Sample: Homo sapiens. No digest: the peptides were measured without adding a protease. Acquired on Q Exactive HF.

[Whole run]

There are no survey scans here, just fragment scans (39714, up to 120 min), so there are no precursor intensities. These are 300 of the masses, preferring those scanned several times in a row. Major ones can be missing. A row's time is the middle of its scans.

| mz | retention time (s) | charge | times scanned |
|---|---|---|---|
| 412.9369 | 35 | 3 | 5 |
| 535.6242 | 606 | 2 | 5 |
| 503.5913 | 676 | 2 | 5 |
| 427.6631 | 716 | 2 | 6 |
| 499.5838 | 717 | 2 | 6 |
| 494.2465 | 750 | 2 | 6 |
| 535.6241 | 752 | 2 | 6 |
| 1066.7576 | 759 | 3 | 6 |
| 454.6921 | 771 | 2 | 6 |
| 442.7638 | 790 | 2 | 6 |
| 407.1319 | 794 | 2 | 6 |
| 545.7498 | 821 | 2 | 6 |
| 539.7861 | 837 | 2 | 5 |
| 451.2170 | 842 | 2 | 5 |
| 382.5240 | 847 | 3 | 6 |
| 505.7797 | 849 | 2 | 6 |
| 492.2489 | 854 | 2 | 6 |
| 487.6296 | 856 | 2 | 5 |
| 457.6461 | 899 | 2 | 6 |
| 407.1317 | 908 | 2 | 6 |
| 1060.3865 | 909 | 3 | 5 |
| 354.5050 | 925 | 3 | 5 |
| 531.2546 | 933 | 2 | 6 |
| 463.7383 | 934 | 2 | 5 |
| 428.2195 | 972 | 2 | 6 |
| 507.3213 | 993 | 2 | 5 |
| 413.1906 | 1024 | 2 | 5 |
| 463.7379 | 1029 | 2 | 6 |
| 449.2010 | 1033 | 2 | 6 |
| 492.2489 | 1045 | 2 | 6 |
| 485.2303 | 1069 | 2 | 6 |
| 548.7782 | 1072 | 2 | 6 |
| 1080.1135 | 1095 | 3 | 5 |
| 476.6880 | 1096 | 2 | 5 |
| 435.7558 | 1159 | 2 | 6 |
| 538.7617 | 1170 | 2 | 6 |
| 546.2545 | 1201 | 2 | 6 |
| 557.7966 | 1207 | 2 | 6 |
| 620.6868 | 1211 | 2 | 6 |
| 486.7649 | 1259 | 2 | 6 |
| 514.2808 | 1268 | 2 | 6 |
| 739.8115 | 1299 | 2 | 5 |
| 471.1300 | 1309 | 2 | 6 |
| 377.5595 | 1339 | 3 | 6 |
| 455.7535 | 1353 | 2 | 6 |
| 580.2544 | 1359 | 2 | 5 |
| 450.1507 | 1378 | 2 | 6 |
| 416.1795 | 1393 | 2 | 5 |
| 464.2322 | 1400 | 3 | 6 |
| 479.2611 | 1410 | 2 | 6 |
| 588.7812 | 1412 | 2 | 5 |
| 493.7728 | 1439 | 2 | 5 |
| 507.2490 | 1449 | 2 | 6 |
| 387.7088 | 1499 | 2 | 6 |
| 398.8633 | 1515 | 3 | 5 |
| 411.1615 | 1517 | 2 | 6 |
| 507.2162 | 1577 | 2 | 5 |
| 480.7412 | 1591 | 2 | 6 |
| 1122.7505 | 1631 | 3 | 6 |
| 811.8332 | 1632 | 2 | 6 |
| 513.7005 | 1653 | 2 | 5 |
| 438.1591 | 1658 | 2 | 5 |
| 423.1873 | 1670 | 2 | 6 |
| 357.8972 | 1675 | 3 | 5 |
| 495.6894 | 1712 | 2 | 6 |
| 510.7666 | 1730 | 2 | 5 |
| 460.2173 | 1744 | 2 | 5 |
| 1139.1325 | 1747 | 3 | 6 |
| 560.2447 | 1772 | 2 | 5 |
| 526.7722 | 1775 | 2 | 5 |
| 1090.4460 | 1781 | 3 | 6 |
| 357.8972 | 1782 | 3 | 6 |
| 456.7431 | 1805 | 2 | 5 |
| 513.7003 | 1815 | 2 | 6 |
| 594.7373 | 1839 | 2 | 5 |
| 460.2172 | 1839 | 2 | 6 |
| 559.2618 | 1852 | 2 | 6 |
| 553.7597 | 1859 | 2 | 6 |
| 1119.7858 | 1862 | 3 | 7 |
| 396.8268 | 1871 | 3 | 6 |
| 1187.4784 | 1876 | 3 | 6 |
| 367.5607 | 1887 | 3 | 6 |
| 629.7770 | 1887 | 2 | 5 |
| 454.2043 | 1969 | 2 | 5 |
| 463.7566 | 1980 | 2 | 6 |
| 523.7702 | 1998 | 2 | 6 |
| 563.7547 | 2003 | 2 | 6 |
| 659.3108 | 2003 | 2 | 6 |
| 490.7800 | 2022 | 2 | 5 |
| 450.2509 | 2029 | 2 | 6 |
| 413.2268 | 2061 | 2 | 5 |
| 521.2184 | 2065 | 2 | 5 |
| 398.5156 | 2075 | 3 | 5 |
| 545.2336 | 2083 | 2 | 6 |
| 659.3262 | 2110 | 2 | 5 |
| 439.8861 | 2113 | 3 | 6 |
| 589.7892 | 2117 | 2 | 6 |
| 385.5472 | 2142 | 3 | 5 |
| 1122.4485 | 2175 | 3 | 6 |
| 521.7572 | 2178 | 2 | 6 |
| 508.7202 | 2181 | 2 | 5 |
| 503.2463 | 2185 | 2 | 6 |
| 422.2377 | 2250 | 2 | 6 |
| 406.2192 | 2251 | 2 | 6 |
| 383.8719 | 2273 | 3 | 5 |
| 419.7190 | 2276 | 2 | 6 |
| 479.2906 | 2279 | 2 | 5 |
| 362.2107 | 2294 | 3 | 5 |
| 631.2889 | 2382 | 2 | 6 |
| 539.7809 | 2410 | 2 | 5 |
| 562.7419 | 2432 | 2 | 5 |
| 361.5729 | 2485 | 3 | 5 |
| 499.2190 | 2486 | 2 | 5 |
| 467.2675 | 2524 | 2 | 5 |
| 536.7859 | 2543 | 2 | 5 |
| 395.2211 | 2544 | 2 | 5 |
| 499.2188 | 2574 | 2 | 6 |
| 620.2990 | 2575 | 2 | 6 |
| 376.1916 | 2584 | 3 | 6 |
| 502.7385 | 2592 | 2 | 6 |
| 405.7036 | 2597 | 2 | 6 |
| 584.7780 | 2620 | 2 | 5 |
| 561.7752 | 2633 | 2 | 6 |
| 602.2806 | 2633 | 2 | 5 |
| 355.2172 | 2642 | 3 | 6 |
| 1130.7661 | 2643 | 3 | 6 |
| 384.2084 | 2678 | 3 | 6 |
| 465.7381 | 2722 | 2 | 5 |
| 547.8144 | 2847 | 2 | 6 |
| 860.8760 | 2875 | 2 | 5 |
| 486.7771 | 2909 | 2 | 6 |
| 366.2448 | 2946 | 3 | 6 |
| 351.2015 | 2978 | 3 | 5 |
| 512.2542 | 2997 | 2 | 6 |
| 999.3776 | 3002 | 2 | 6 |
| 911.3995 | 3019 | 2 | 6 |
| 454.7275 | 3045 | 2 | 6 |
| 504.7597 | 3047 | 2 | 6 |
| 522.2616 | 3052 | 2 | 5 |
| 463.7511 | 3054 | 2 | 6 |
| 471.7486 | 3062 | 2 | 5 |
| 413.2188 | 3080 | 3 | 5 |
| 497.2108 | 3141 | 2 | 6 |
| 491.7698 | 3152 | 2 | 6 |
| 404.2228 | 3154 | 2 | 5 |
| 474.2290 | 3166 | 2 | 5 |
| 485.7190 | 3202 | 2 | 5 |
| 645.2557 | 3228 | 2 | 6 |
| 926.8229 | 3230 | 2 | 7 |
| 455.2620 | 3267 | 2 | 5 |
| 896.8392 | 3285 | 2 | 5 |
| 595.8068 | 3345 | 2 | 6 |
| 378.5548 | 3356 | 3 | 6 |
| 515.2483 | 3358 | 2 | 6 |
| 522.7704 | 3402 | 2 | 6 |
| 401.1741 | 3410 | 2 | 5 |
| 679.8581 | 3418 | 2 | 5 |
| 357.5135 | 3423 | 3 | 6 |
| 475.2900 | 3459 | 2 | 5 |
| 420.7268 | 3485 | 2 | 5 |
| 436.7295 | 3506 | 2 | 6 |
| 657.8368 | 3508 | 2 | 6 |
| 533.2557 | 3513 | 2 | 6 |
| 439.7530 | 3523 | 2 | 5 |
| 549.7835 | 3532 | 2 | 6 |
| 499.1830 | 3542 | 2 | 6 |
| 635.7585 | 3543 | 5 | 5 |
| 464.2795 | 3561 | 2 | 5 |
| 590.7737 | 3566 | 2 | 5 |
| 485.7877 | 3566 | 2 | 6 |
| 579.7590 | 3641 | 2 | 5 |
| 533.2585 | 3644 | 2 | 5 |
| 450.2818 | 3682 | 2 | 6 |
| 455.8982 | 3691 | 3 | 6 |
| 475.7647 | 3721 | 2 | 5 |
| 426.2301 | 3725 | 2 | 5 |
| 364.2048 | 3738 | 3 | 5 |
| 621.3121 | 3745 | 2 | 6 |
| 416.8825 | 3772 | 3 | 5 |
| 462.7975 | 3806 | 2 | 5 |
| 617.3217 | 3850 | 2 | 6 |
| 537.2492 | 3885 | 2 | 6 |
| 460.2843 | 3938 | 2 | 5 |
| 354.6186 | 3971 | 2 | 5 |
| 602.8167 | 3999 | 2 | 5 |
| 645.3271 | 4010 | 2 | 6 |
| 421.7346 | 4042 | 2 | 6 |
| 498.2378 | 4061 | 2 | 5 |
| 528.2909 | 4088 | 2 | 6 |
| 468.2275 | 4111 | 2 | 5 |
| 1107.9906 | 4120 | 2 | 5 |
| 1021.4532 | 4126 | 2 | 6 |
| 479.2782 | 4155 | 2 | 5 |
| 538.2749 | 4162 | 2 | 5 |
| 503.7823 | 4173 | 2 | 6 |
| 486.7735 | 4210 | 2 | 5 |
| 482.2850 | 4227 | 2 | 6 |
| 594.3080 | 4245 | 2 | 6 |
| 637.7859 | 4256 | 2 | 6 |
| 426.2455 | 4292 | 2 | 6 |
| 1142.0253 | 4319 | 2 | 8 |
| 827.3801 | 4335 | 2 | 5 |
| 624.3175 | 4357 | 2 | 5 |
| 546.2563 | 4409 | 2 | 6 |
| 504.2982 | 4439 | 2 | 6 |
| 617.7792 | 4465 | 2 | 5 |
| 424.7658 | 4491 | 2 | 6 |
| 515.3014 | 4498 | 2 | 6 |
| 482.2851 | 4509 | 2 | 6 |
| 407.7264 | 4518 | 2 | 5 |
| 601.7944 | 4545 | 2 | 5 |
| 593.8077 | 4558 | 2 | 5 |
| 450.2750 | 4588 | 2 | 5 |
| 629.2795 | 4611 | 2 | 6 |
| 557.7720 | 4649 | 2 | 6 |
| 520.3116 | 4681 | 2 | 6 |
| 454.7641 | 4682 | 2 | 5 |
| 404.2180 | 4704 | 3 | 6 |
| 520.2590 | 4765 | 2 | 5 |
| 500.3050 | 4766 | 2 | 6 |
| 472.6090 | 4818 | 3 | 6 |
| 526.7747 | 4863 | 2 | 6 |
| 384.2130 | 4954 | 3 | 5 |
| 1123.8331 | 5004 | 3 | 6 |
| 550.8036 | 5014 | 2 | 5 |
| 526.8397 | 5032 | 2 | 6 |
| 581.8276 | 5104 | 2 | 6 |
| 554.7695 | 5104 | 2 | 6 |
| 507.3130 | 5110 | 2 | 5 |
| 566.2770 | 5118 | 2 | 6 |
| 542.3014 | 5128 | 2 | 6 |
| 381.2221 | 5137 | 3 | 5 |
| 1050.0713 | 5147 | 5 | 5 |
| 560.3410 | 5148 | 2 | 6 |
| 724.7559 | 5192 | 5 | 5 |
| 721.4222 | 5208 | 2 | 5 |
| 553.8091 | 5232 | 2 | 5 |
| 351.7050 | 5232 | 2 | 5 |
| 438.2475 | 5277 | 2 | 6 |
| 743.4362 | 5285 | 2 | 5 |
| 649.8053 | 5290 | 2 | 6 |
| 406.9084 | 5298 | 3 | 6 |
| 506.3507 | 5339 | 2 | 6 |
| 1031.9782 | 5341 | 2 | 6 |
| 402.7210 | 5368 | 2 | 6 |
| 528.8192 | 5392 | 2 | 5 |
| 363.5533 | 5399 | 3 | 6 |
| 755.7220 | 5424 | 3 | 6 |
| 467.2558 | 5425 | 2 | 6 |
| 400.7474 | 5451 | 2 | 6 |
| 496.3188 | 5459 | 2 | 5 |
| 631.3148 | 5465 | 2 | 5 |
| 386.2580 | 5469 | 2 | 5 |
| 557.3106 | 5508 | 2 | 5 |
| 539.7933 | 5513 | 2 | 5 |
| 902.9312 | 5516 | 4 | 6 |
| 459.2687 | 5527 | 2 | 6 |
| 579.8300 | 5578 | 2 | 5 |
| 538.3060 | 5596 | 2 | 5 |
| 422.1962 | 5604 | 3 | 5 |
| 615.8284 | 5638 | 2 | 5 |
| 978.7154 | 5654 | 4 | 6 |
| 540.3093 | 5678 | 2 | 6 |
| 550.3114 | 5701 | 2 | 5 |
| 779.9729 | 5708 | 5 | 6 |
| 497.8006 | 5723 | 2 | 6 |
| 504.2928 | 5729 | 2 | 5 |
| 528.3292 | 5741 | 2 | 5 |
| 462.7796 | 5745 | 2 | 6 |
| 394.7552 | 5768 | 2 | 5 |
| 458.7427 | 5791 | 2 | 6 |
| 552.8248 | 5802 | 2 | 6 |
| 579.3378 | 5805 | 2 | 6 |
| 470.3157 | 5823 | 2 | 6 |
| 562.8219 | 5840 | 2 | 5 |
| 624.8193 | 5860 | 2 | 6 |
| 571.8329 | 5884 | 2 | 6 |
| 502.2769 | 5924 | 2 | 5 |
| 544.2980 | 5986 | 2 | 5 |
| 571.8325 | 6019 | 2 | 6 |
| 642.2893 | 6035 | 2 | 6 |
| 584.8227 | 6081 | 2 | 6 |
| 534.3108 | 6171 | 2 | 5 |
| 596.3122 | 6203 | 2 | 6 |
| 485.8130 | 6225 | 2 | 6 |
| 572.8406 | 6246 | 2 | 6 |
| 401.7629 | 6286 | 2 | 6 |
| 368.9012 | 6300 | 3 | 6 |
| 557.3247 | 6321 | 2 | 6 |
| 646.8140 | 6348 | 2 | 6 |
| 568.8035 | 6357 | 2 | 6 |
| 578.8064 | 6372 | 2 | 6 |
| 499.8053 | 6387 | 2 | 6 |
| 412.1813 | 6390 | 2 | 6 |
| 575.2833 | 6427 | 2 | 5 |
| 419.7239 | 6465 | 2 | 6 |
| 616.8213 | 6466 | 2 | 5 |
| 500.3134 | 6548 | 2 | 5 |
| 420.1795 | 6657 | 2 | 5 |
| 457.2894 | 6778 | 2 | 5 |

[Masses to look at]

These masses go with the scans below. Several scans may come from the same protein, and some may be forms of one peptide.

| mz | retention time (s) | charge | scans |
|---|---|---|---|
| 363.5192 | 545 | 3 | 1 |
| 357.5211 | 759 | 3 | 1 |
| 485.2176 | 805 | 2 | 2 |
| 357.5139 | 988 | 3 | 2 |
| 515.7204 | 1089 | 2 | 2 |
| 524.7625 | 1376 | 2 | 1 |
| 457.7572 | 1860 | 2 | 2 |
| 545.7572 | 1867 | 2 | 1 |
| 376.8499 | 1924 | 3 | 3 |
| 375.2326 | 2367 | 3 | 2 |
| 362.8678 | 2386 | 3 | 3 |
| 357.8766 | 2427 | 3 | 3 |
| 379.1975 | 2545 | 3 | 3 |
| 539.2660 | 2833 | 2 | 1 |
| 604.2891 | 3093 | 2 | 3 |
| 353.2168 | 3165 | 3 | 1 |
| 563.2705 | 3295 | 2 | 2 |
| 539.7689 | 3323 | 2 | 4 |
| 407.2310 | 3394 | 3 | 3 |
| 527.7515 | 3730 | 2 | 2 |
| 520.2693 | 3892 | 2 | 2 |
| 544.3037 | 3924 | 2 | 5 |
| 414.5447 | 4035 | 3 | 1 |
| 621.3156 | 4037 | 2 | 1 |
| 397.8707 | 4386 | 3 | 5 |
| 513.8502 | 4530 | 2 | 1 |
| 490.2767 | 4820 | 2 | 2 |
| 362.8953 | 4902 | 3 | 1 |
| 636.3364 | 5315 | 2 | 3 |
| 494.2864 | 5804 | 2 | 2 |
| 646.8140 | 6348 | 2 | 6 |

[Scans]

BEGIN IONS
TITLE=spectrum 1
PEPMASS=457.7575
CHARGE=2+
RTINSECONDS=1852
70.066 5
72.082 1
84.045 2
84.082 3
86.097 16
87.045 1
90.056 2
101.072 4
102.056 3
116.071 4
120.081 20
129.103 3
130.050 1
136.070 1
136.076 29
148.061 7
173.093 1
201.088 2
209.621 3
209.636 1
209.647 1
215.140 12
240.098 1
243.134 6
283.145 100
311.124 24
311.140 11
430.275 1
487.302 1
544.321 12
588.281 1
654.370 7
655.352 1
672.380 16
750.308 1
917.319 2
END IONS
Best hit: LEQGGLRAA (medium, 70%); ELQGIRQA (very low, 25%)
The fragments do not clearly separate these candidates.
Assigned peaks (best match):
86.097  immonium L/I
672.380  y7+
215.140  a2+
544.321  y6+
243.134  b2+
101.072  immonium Q
102.056  immonium E
84.045  immonium E-H2O
90.056  y1+
487.302  y5+
655.352  y7-NH3+
430.275  y4+

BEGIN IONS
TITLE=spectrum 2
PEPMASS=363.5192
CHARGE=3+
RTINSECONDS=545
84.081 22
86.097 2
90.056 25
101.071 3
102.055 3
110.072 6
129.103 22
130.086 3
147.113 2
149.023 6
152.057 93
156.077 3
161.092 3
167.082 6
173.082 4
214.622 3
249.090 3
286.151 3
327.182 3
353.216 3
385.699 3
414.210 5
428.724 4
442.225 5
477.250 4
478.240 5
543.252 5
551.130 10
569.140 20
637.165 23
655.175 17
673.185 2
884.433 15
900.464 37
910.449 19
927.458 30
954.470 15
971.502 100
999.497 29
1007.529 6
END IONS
Best hit: REQEARGTAA (high, 99%)
Assigned peaks:
971.502  a9+
999.497  b9+
90.056  y1+
910.449  b8-H2O+
414.210  b3+
543.252  b4+
161.092  y2+
102.055  immonium E
385.699  b6++
286.151  b2+
101.071  immonium Q

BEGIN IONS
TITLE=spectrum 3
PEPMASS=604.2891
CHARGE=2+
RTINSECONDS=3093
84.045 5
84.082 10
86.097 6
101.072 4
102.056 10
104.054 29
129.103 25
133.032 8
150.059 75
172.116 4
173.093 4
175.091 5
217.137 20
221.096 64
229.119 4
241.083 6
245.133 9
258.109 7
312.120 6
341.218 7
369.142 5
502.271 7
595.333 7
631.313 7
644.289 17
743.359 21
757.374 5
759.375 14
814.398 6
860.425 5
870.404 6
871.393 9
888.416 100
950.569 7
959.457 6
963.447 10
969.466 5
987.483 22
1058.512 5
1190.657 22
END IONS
Best hit: MLKEEQEVAM (high, 99%)
Assigned peaks:
888.416  b7+
150.059  y1+
221.096  y2+
104.054  immonium M
987.483  b8+
217.137  a2+
759.375  b6+
963.447  y8+
102.056  immonium E
84.082  immonium K-NH3
871.393  b7-NH3+
245.133  b2+
258.109  internal-EQ
502.271  b4+
631.313  b5+
870.404  b7-H2O+
86.097  immonium L/I
84.045  immonium E-H2O
969.466  b8-H2O+
1058.512  b9+
860.425  a7+
229.119  internal-EV
101.072  immonium Q

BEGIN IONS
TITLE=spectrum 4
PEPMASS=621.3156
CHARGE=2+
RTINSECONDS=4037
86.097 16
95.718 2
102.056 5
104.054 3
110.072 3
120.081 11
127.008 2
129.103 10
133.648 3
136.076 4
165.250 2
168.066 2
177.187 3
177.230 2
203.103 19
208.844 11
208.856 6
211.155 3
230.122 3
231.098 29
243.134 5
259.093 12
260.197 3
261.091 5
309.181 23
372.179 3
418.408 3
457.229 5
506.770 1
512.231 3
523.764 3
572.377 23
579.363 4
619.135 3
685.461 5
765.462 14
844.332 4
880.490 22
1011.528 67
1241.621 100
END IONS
Best hit: TEMDSVKRYL (fairly high, 90%)
Assigned peaks:
1241.621  p+
1011.528  y8+
231.098  b2+
880.490  y7+
203.103  a2+
86.097  immonium L/I
765.462  y6+
102.056  immonium E
579.363  y4+
136.076  immonium Y
104.054  immonium M

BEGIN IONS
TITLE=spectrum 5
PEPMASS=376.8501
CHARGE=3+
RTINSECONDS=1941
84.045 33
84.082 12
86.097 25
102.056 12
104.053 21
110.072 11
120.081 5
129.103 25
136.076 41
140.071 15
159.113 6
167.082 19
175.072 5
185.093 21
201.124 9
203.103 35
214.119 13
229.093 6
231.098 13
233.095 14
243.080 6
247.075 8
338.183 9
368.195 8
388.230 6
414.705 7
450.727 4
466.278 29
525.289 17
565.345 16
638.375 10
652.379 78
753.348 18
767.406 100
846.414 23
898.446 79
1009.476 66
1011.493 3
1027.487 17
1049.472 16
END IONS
Relative to scan 4, the neutral mass is about 113.09 Da lighter. Recurring here: that scan's b2+. Shifted by that mass: that scan's y4+ to 466.278 (y3+ here), y6+ to 652.379 (y5+ here), y7+ to 767.406 (y6+ here), y8+ to 898.446 (y7+ here).
Best hit: TEMDSVKRY (high, 99%)
Assigned peaks:
767.406  y6+
898.446  y7+
652.379  y5+
1009.476  y8-H2O+
136.076  immonium Y
203.103  a2+
84.045  immonium E-H2O
466.278  y3+
104.053  immonium M
1027.487  y8+
565.345  y4+
231.098  b2+
102.056  immonium E
84.082  immonium K-NH3
338.183  y2+
247.075  internal-MD

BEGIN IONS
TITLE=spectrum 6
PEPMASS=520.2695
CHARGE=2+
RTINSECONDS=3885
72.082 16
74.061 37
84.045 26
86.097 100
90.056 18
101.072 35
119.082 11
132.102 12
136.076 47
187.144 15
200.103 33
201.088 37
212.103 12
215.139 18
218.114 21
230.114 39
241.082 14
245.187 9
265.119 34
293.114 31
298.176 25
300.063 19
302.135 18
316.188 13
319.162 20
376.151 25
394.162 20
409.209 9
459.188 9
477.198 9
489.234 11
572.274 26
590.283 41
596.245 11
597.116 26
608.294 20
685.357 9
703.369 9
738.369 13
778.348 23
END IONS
Best hit: YETLTITQA (high, 99%)
Assigned peaks:
86.097  immonium L/I
136.076  immonium Y
590.283  b5-H2O+
230.114  internal-TQ
74.061  immonium T
201.088  y2-NH3+
101.072  immonium Q
265.119  a2+
200.103  y2-H2O+
293.114  b2+
84.045  immonium E-H2O
376.151  b3-H2O+
298.176  internal-TLT-H2O
218.114  y2+
319.162  y3+
608.294  b5+
394.162  b3+
90.056  y1+
215.139  internal-TL
302.135  y3-NH3+
187.144  internal-TL-CO
316.188  internal-TLT
212.103  internal-TQ-H2O
489.234  b4-H2O+
703.369  b6-H2O+

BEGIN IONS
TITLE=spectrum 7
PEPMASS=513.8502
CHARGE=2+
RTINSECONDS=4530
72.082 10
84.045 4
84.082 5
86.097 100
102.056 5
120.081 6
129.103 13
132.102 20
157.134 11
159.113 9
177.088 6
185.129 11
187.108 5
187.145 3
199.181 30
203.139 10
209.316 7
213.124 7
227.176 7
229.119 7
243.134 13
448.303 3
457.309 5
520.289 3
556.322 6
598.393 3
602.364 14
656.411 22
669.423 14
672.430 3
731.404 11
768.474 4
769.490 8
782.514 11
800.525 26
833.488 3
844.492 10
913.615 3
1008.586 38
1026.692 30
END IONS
Best hit: ILKKVLEAL (fairly high, 85%)
Assigned peaks:
86.097  immonium L/I
1026.692  p+
199.181  a2+
800.525  y7+
132.102  y1+
243.134  internal-LE
185.129  y2-H2O+
782.514  y7-H2O+
203.139  y2+
72.082  immonium V
227.176  b2+
457.309  y8++
84.082  immonium K-NH3
102.056  immonium E
84.045  immonium E-H2O
672.430  y6+
913.615  y8+
448.303  b8++

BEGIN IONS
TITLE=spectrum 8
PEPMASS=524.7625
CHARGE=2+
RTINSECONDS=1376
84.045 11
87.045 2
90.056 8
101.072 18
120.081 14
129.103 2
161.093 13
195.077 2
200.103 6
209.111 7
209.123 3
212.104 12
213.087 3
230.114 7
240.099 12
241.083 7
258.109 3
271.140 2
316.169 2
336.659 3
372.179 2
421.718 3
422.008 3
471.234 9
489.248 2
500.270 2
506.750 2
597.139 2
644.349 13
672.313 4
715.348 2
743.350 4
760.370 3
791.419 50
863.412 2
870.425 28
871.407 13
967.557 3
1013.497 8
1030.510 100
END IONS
Best hit: QEFQRAQAA (high, 99%)
Assigned peaks:
791.419  y7+
870.425  b7-H2O+
101.072  a1+
120.081  immonium F
871.407  b7-NH3+
644.349  y6+
161.093  y2+
240.099  b2-H2O+
84.045  immonium E-H2O
471.234  b8-H2O++
90.056  y1+
230.114  a2+
241.083  b2-NH3+
200.103  internal-AQ
672.313  b5-NH3+
743.350  b6-NH3+
336.659  b5-NH3++
258.109  b2+
760.370  b6+
271.140  y3-H2O+
372.179  b6-NH3++

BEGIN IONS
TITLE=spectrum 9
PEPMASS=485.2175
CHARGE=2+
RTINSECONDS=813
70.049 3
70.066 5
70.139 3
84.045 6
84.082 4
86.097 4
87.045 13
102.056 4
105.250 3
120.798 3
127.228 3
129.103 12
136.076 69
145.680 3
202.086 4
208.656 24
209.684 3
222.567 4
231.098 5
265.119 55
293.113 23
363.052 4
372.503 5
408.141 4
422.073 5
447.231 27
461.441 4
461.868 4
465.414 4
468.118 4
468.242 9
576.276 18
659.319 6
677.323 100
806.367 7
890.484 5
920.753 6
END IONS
Best hit: YETEGSRGA (high, 99%)
Assigned peaks:
677.323  y7+
136.076  immonium Y
265.119  a2+
447.231  y5+
293.113  b2+
576.276  y6+
806.367  y8+
659.319  y7-H2O+
84.045  immonium E-H2O
231.098  internal-ET
102.056  immonium E

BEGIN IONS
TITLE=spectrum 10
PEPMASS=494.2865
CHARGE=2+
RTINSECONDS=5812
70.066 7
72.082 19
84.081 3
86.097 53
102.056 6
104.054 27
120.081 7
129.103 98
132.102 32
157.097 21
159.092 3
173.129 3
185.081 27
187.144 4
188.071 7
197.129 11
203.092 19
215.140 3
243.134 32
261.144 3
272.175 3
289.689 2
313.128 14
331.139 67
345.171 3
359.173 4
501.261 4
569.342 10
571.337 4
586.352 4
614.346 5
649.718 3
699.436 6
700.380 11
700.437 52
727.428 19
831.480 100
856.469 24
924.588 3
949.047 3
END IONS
Best hit: GVMGRILEL (high, 99%)
Assigned peaks:
831.480  y7+
129.103  a2+
86.097  immonium L/I
700.437  y6+
243.134  y2-H2O+
132.102  y1+
104.054  immonium M
856.469  b8+
157.097  b2+
727.428  b7+
72.082  immonium V
102.056  immonium E
699.436  a7+
614.346  b6+
501.261  b5+
586.352  a6+
261.144  y2+
345.171  internal-MGR

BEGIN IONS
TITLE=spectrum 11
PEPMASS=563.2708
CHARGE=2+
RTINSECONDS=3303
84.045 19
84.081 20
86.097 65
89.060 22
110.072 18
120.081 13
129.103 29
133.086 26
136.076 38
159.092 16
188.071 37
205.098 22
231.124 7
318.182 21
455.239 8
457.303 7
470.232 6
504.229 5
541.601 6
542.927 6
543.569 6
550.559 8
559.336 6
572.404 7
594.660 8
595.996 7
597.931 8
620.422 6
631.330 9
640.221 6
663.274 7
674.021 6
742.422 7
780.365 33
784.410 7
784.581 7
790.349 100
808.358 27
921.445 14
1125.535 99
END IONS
Best hit: (-17.03)-QETSNKHLW (high, 99%)
Assigned peaks:
790.349  b7-H2O+
1125.535  p+
86.097  immonium L/I
780.365  a7+
808.358  b7+
205.098  y1+
318.182  y2+
84.081  immonium K-NH3
84.045  a1+
110.072  immonium H
159.092  immonium W
921.445  b8+
455.239  y3+
784.410  y6+

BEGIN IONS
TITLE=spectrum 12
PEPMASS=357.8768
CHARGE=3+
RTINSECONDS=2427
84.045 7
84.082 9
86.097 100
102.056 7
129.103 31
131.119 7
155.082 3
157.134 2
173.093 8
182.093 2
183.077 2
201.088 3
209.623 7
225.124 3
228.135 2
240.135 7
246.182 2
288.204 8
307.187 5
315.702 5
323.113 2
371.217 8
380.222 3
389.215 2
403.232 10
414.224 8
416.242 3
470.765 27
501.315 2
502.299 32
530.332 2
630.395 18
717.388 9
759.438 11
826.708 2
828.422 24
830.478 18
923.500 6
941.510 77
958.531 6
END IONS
Best hit: IQAEKVDRL (high, 99%)
Assigned peaks:
86.097  immonium L/I
941.510  y8-NH3+
502.299  y4+
470.765  b8++
630.395  y5+
830.478  y7+
759.438  y6+
403.232  y3+
84.082  immonium K-NH3
371.217  y6-H2O++
288.204  y2+
173.093  internal-AE-CO
84.045  immonium E-H2O
102.056  immonium E
923.500  b8-NH3+
958.531  y8+
315.702  y5++
307.187  y5-NH3++
225.124  b2-NH3+
380.222  y6++
201.088  internal-AE
183.077  internal-AE-H2O

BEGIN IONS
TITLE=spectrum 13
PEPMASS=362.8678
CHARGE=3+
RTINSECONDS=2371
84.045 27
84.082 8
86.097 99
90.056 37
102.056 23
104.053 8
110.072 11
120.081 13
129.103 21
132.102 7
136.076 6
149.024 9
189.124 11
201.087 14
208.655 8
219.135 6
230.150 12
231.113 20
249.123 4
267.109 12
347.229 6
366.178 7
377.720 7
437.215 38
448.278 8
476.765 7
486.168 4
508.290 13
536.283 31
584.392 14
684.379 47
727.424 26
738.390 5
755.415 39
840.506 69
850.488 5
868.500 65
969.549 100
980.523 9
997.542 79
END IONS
Best hit: EALRRELEA (low, 40%); RELERALEA (very low, 30%)
The fragments do not clearly separate these candidates.
Assigned peaks (best match):
969.549  a8+
86.097  immonium L/I
997.542  b8+
840.506  a7+
868.500  b7+
755.415  b6+
90.056  y1+
84.045  immonium E-H2O
727.424  a6+
102.056  a1+
201.087  b2+
980.523  b8-NH3+
850.488  b7-H2O+
738.390  b6-NH3+

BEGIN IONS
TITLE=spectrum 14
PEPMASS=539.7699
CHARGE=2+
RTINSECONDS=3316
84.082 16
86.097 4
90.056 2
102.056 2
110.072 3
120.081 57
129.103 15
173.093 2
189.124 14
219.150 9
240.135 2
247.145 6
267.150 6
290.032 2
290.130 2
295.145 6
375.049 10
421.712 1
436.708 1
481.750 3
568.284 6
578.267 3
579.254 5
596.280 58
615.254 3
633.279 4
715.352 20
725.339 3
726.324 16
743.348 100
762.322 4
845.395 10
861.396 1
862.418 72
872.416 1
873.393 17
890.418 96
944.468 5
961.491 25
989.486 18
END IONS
Best hit: KENSHFFVA (high, 99%)
Assigned peaks:
743.348  b6+
890.418  b7+
862.418  a7+
596.280  b5+
120.081  immonium F
961.491  a8+
715.352  a6+
989.486  b8+
873.393  b7-NH3+
726.324  b6-NH3+
84.082  immonium K-NH3
189.124  y2+
219.150  internal-FV-CO
247.145  internal-FV
267.150  internal-FF-CO
568.284  a5+
295.145  internal-FF
579.254  b5-NH3+
110.072  immonium H
725.339  b6-H2O+
578.267  b5-H2O+
240.135  b2-H2O+
290.130  b5-NH3++
90.056  y1+
102.056  immonium E
436.708  b7-H2O++

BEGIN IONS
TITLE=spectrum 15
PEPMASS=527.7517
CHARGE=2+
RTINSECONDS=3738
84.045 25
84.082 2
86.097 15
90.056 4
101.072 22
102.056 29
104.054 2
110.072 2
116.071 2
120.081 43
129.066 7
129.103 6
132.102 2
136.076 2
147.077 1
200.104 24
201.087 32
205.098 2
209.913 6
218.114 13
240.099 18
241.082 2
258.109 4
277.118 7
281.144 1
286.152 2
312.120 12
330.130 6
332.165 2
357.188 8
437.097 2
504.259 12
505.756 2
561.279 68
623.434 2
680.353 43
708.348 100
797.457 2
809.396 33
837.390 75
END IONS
Best hit: REAFGFEQA (high, 99%)
Assigned peaks:
708.348  b6+
837.390  b7+
561.279  b5+
680.353  a6+
120.081  immonium F
809.396  a7+
201.087  y2-NH3+
102.056  immonium E
84.045  immonium E-H2O
200.104  y2-H2O+
101.072  immonium Q
240.099  internal-EQ-H2O
218.114  y2+
504.259  b4+
357.188  b3+
277.118  internal-FE
330.130  y3-NH3+
90.056  y1+
258.109  internal-EQ
205.098  internal-FG
286.152  b2+
281.144  b5++

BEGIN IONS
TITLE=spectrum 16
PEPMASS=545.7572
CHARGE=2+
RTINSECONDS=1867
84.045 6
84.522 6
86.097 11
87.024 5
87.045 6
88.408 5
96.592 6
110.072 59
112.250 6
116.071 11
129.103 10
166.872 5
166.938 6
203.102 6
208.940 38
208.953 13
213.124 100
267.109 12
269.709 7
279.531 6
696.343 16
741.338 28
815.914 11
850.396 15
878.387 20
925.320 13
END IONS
Best hit: HEQQFAHPP (high, 99%)
Assigned peaks:
213.124  y2+
110.072  immonium H
741.338  b6+
878.387  b7+
696.343  y6+
850.396  a7+
267.109  b2+
116.071  y1+
84.045  immonium E-H2O

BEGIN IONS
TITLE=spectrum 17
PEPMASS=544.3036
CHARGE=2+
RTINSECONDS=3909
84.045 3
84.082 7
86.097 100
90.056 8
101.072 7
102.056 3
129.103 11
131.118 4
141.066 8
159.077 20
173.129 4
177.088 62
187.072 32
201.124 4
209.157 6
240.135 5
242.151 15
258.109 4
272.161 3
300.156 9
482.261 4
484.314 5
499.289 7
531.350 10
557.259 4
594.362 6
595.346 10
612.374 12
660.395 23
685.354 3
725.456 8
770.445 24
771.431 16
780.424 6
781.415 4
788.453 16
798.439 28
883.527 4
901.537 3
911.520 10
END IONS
Best hit: GEIQEKLLSA (high, 99%)
Assigned peaks:
86.097  immonium L/I
177.088  y2+
187.072  b2+
798.439  b7+
770.445  y7-H2O+
660.395  y6+
159.077  a2+
771.431  y7-NH3+
788.453  y7+
242.151  internal-IQ
911.520  b8+
531.350  y5+
300.156  b3+
90.056  y1+
101.072  immonium Q
499.289  internal-IQEK
84.082  immonium K-NH3
780.424  b7-H2O+
484.314  internal-EKLL
781.415  b7-NH3+
557.259  b5+
201.124  internal-LS
258.109  internal-QE
883.527  y8-H2O+
173.129  internal-LS-CO
84.045  immonium E-H2O
272.161  a3+
102.056  immonium E
685.354  b6+
901.537  y8+

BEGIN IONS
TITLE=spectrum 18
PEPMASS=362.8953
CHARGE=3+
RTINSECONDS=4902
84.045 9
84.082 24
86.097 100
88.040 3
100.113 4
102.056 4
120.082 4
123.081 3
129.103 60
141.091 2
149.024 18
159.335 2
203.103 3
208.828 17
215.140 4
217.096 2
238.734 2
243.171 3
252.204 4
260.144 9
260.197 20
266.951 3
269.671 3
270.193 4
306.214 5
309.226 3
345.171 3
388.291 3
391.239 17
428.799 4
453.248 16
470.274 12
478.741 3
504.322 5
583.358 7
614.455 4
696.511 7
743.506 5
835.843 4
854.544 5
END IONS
Best hit: KQVNILMKL (high, 99%)
Assigned peaks:
86.097  immonium L/I
84.082  immonium K-NH3
260.197  y2+
391.239  y3+
453.248  b4-NH3+
470.274  b4+
84.045  immonium Q-NH3
260.144  internal-MK
583.358  b5+
504.322  y4+
243.171  y2-NH3+

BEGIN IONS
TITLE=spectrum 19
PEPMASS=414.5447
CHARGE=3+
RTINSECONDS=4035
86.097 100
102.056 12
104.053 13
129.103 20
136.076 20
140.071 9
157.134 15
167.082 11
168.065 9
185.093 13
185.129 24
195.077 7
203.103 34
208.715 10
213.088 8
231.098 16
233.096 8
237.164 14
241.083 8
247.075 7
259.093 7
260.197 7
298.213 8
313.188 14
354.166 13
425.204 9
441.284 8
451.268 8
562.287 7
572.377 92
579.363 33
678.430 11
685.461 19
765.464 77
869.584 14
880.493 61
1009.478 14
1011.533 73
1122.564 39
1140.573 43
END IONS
The same neutral mass as scan 4, in a different charge state and at about the same time. Shared peaks include that scan's b2+, y4+, y6+, y7+ and y8+.
Best hit: TEMDSVKRYL (high, 99%)
Assigned peaks:
86.097  immonium L/I
765.464  y6+
1011.533  y8+
880.493  y7+
1140.573  y9+
1122.564  y9-H2O+
203.103  a2+
579.363  y4+
136.076  immonium Y
231.098  b2+
104.053  immonium M
102.056  immonium E
678.430  y5+
451.268  y3+
213.088  b2-H2O+
247.075  internal-MD

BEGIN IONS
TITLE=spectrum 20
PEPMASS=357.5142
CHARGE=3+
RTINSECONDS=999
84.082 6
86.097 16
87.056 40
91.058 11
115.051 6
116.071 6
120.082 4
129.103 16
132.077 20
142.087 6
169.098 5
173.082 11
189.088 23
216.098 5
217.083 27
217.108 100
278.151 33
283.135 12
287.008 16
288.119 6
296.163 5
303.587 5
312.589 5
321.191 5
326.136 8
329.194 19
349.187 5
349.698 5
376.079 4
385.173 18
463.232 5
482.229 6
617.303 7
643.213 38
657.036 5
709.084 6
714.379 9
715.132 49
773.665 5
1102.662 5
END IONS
Best hit: no confident match

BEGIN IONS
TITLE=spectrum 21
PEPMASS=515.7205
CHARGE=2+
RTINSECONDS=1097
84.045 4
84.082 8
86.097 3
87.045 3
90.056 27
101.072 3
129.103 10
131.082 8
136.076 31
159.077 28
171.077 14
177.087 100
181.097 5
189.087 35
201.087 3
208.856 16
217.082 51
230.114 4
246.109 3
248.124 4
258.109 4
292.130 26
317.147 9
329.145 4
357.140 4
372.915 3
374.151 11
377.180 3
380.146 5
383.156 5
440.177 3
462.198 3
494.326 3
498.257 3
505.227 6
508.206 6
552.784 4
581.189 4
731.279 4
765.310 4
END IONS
Best hit: SEYQSTSASA (high, 99%)
Assigned peaks:
177.087  y2+
217.082  b2+
189.087  a2+
136.076  immonium Y
159.077  y2-H2O+
90.056  y1+
292.130  internal-YQ
317.147  y4-H2O+
505.227  y6-H2O+
508.206  b4+
380.146  b3+
230.114  y3-H2O+
765.310  b7-H2O+
84.045  immonium E-H2O
248.124  y3+
101.072  immonium Q
246.109  internal-SAS

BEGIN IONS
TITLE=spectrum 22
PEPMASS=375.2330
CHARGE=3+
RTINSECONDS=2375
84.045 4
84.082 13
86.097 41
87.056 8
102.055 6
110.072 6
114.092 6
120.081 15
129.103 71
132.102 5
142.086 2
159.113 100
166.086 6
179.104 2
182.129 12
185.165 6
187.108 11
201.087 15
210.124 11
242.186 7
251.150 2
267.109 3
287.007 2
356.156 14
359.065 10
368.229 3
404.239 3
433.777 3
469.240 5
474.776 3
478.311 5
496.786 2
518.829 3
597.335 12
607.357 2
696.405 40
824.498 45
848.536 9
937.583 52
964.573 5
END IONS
Best hit: SVIKVKIHEA (high, 99%)
Assigned peaks:
159.113  a2+
937.583  y8+
824.498  y7+
86.097  immonium L/I
696.405  y6+
201.087  y2-H2O+
356.156  y3+
84.082  immonium K-NH3
597.335  y5+
187.108  b2+
242.186  internal-IK
102.055  immonium E
110.072  immonium H
469.240  y4+
478.311  internal-VKIH
84.045  immonium E-H2O
518.829  y9++
267.109  internal-HE
404.239  y7-NH3++
251.150  internal-IH

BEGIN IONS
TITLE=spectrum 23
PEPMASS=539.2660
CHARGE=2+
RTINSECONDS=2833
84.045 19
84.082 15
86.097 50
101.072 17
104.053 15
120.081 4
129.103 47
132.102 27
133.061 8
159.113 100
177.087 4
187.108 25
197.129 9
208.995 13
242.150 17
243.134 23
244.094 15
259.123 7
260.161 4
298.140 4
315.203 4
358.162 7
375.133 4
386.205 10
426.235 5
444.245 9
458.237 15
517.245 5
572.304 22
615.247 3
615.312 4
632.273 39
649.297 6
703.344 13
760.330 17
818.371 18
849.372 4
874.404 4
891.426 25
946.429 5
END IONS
Best hit: SVKEQMDQI (high, 99%)
Assigned peaks:
159.113  a2+
86.097  immonium L/I
132.102  y1+
187.108  b2+
891.426  y7+
243.134  y2-NH3+
572.304  b5+
84.045  immonium E-H2O
818.371  b7+
101.072  immonium Q
242.150  y2-H2O+
104.053  immonium M
84.082  immonium K-NH3
244.094  internal-DQ
703.344  b6+
386.205  internal-KEQ
444.245  b4+
358.162  y3-NH3+
946.429  b8+
517.245  internal-KEQM
426.235  b4-H2O+
375.133  internal-QMD
315.203  b3+
260.161  y2+
874.404  y7-NH3+

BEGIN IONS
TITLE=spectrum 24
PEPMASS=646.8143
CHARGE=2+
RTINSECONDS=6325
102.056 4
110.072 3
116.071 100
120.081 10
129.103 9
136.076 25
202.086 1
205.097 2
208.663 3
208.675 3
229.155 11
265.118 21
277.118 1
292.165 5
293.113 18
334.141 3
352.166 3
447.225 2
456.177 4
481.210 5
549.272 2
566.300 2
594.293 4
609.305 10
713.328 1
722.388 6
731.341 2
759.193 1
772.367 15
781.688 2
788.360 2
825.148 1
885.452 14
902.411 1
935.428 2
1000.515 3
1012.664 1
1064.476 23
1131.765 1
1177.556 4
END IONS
Best hit: YEYKFGFELP (high, 99%)
Assigned peaks:
116.071  y1+
136.076  immonium Y
1064.476  b8+
265.118  a2+
293.113  b2+
229.155  y2+
120.081  immonium F
292.165  internal-YK
481.210  internal-FGFE
1177.556  b9+
102.056  immonium E
456.177  b3+
334.141  internal-GFE
352.166  internal-FGF
1000.515  y8+
731.341  b5+
447.225  internal-GFEL
788.360  b6+
935.428  b7+
205.097  internal-FG
277.118  internal-FE
713.328  b5-H2O+

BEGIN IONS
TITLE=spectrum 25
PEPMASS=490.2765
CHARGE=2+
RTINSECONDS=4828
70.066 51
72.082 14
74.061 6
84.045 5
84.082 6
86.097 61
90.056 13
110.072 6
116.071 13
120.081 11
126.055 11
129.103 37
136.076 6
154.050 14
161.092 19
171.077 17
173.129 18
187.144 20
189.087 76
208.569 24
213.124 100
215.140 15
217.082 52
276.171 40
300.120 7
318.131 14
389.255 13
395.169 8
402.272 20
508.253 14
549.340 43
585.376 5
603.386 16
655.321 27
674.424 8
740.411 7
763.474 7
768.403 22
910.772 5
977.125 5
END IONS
Best hit: SETIFKLAA (high, 99%)
Assigned peaks:
189.087  a2+
86.097  immonium L/I
217.082  b2+
549.340  y5+
402.272  y4+
161.092  y2+
318.131  b3+
389.255  internal-IFK
90.056  y1+
120.081  immonium F
300.120  b3-H2O+
763.474  y7+
74.061  immonium T
84.082  immonium K-NH3
84.045  immonium E-H2O

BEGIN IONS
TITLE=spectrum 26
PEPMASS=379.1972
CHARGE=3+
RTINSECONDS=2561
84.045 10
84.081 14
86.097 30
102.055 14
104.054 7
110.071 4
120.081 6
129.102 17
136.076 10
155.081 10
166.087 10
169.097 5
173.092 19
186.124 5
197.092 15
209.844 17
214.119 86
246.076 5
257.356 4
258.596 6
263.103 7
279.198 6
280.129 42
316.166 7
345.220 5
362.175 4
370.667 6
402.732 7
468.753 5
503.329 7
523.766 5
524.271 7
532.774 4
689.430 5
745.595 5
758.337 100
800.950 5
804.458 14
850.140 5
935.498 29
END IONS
Best hit: AEMDSVKRSL (high, 99%)
Assigned peaks:
86.097  immonium L/I
935.498  y8+
173.092  a2+
804.458  y7+
102.055  immonium E
84.081  immonium K-NH3
84.045  immonium E-H2O
104.054  immonium M
503.329  y4+
402.732  y7++
523.766  y9-H2O++
345.220  y6++
689.430  y6+
532.774  y9++

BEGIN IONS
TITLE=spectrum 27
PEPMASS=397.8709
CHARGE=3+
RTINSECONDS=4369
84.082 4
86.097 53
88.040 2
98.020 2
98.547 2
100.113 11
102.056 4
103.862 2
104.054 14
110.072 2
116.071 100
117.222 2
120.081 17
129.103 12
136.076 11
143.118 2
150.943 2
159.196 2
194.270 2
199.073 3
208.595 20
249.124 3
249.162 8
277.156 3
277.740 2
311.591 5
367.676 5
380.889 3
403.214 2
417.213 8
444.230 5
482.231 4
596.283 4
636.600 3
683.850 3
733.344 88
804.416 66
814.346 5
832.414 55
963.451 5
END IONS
Best hit: FEYRHVMLP (fairly high, 85%)
Assigned peaks:
116.071  y1+
733.344  b5+
804.416  a6+
832.414  b6+
86.097  immonium L/I
120.081  immonium F
104.054  immonium M
136.076  immonium Y
963.451  b7+
482.231  b7++
102.056  immonium E
596.283  b4+
249.124  a2+
110.072  immonium H

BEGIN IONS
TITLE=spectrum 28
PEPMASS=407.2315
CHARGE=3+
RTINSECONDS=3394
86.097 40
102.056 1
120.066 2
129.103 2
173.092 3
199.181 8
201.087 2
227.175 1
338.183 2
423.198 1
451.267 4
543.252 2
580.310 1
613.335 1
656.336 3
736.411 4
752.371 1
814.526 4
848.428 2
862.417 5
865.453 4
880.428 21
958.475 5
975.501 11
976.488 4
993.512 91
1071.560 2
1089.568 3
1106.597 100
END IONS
Best hit: ILQEREYRL (high, 99%)
Assigned peaks:
1106.597  y8+
993.512  y7+
86.097  immonium L/I
975.501  y7-H2O+
199.181  a2+
976.488  y7-NH3+
451.267  y3+
736.411  y5+
865.453  y6+
1089.568  y8-NH3+
848.428  y6-NH3+
1071.560  b8-NH3+
543.252  internal-QERE
227.175  b2+
102.056  immonium E
580.310  y4+

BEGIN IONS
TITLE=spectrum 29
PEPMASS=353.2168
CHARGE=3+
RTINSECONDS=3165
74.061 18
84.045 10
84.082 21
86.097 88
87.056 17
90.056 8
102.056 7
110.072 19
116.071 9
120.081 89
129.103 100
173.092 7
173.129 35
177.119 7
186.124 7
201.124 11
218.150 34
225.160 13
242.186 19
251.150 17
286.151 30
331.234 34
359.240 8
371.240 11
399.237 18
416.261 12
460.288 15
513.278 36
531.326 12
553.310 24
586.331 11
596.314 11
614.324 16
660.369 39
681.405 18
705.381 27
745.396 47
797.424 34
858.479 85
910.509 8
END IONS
Best hit: REINTILKA (high, 99%)
Assigned peaks:
86.097  immonium L/I
513.278  b4+
218.150  y2+
331.234  y3+
286.151  b2+
84.082  immonium K-NH3
399.237  b3+
74.061  immonium T
87.056  immonium N
614.324  b5+
596.314  b5-H2O+
371.240  a3+
586.331  a5+
201.124  y2-NH3+
84.045  immonium E-H2O
90.056  y1+
102.056  immonium E

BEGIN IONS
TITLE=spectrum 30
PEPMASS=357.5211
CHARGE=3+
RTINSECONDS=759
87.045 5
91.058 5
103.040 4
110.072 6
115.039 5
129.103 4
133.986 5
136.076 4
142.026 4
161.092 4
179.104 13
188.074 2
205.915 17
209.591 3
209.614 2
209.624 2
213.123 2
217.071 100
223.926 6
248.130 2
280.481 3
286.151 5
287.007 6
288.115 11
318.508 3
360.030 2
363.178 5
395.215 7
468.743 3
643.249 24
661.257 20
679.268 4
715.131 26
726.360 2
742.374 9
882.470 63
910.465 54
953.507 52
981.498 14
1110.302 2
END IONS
Best hit: REHYRPAAA (high, 98%)
Assigned peaks:
882.470  a7+
910.465  b7+
953.507  a8+
981.498  b8+
742.374  b5+
395.215  a3+
110.072  immonium H
286.151  b2+
363.178  b5-NH3++
136.076  immonium Y
161.092  y2+

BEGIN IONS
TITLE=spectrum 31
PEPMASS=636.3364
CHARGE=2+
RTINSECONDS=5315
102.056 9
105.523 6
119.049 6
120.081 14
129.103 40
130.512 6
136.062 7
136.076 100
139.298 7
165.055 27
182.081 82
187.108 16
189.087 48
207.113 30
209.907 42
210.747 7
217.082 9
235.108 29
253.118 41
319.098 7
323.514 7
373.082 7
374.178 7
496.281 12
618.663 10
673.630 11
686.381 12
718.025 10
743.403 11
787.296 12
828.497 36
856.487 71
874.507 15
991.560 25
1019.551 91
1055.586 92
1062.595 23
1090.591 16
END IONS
Best hit: SESLLRGIYAY (high, 98%)
Assigned peaks:
136.076  immonium Y
1055.586  y9+
1019.551  b9+
182.081  y1+
856.487  b8+
189.087  a2+
253.118  y2+
828.497  a8+
235.108  y2-H2O+
991.560  a9+
1062.595  a10+
1090.591  b10+
686.381  b6+
743.403  b7+
102.056  immonium E
217.082  b2+

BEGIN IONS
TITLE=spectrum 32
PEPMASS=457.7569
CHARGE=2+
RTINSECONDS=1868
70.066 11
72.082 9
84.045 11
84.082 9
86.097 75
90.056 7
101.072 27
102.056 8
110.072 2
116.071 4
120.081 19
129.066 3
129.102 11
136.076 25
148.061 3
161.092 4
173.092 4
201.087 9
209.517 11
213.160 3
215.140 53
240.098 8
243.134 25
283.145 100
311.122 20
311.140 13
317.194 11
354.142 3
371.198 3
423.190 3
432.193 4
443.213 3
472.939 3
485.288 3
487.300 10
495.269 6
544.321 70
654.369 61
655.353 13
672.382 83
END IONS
Best hit: LEQGGLRAA (fairly high, 95%)
Assigned peaks:
672.382  y7+
86.097  immonium L/I
544.321  y6+
215.140  a2+
101.072  immonium Q
243.134  b2+
655.353  y7-NH3+
317.194  y3+
84.045  immonium E-H2O
487.300  y5+
102.056  immonium E
90.056  y1+
161.092  y2+
371.198  b3+

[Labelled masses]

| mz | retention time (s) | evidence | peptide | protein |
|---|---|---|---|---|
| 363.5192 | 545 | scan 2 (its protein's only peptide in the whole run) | REQEARGTAA | VPS52 (rests on one peptide) |
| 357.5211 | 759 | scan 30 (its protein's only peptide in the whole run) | REHYRPAAA | DNAH9 (rests on one peptide) |
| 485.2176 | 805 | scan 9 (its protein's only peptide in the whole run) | YETEGSRGA | NFATC1 (or a close relative) (rests on one peptide) |
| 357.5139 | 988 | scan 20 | unlabelled | - |
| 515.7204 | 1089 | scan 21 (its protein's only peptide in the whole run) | SEYQSTSASA | MARCHF7 (rests on one peptide) |
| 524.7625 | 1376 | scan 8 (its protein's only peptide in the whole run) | QEFQRAQAA | PFDN6 (rests on one peptide) |
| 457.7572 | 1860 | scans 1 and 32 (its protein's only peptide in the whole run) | LEQGGLRAA | PYCR3 (rests on one peptide) |
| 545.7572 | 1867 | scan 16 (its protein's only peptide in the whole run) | HEQQFAHPP | PPAN (rests on one peptide) |
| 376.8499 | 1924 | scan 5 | TEMDSVKRY | EPPK1 |
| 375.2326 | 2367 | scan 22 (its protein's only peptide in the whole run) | SVIKVKIHEA | SF3A1 (rests on one peptide) |
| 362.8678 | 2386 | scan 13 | EALRRELEA (only a guess) | - |
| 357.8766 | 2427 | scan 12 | IQAEKVDRL | IQCA1 |
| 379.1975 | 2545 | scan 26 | AEMDSVKRSL | EPPK1 |
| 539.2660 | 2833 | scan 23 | SVKEQMDQI | EXOC1 |
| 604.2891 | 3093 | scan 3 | MLKEEQEVAM | IFITM2 |
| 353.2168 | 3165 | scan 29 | REINTILKA | CDK11A (or a close relative) |
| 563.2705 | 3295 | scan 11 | (-17.03)-QETSNKHLW | EPPK1 |
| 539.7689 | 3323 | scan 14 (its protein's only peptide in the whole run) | KENSHFFVA | TBCC (rests on one peptide) |
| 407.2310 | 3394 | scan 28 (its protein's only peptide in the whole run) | ILQEREYRL | SMARCA2 (or a close relative) (rests on one peptide) |
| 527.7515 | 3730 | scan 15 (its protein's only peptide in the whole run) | REAFGFEQA | KDM5A (rests on one peptide) |
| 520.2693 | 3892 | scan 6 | YETLTITQA | EIF4A1 (or a close relative) |
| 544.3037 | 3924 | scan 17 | GEIQEKLLSA | EPPK1 |
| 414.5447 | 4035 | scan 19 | TEMDSVKRYL | EPPK1 |
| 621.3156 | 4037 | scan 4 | TEMDSVKRYL | EPPK1 |
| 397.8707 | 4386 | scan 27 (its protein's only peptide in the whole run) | FEYRHVMLP | CKS1B (rests on one peptide) |
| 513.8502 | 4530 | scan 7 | ILKKVLEAL | - |
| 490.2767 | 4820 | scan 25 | SETIFKLAA | FRMD4B |
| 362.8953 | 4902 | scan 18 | KQVNILMKL | EXOC1 |
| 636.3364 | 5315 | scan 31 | SESLLRGIYAY | EIF4A1 |
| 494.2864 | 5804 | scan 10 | GVMGRILEL | IQCA1 |
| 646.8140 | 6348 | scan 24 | YEYKFGFELP | TXNIP |

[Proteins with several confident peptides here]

- Scans 4, 5, 11, 17, 19 and 26: 5 peptides of Epiplakin (EPPK1, P58107). These scans cover residues 1558-1567, 2165-2173, 2294-2303 and 2747-2756 of its 5088 residues.
- Scans 6 and 31: 2 peptides of Eukaryotic initiation factor 4A-I (EIF4A1, P60842). These scans cover residues 40-50 and 267-275 of its 406 residues. 1 of the peptides could also come from a close relative.
- Scans 10 and 12: 2 peptides of Dynein regulatory complex protein 11 (IQCA1, Q86XH1). These scans cover residues 78-86 and 254-262 of its 822 residues.
- Scans 18 and 23: 2 peptides of Exocyst complex component 1 (EXOC1, Q9NV70). These scans cover residues 212-220 and 244-252 of its 894 residues.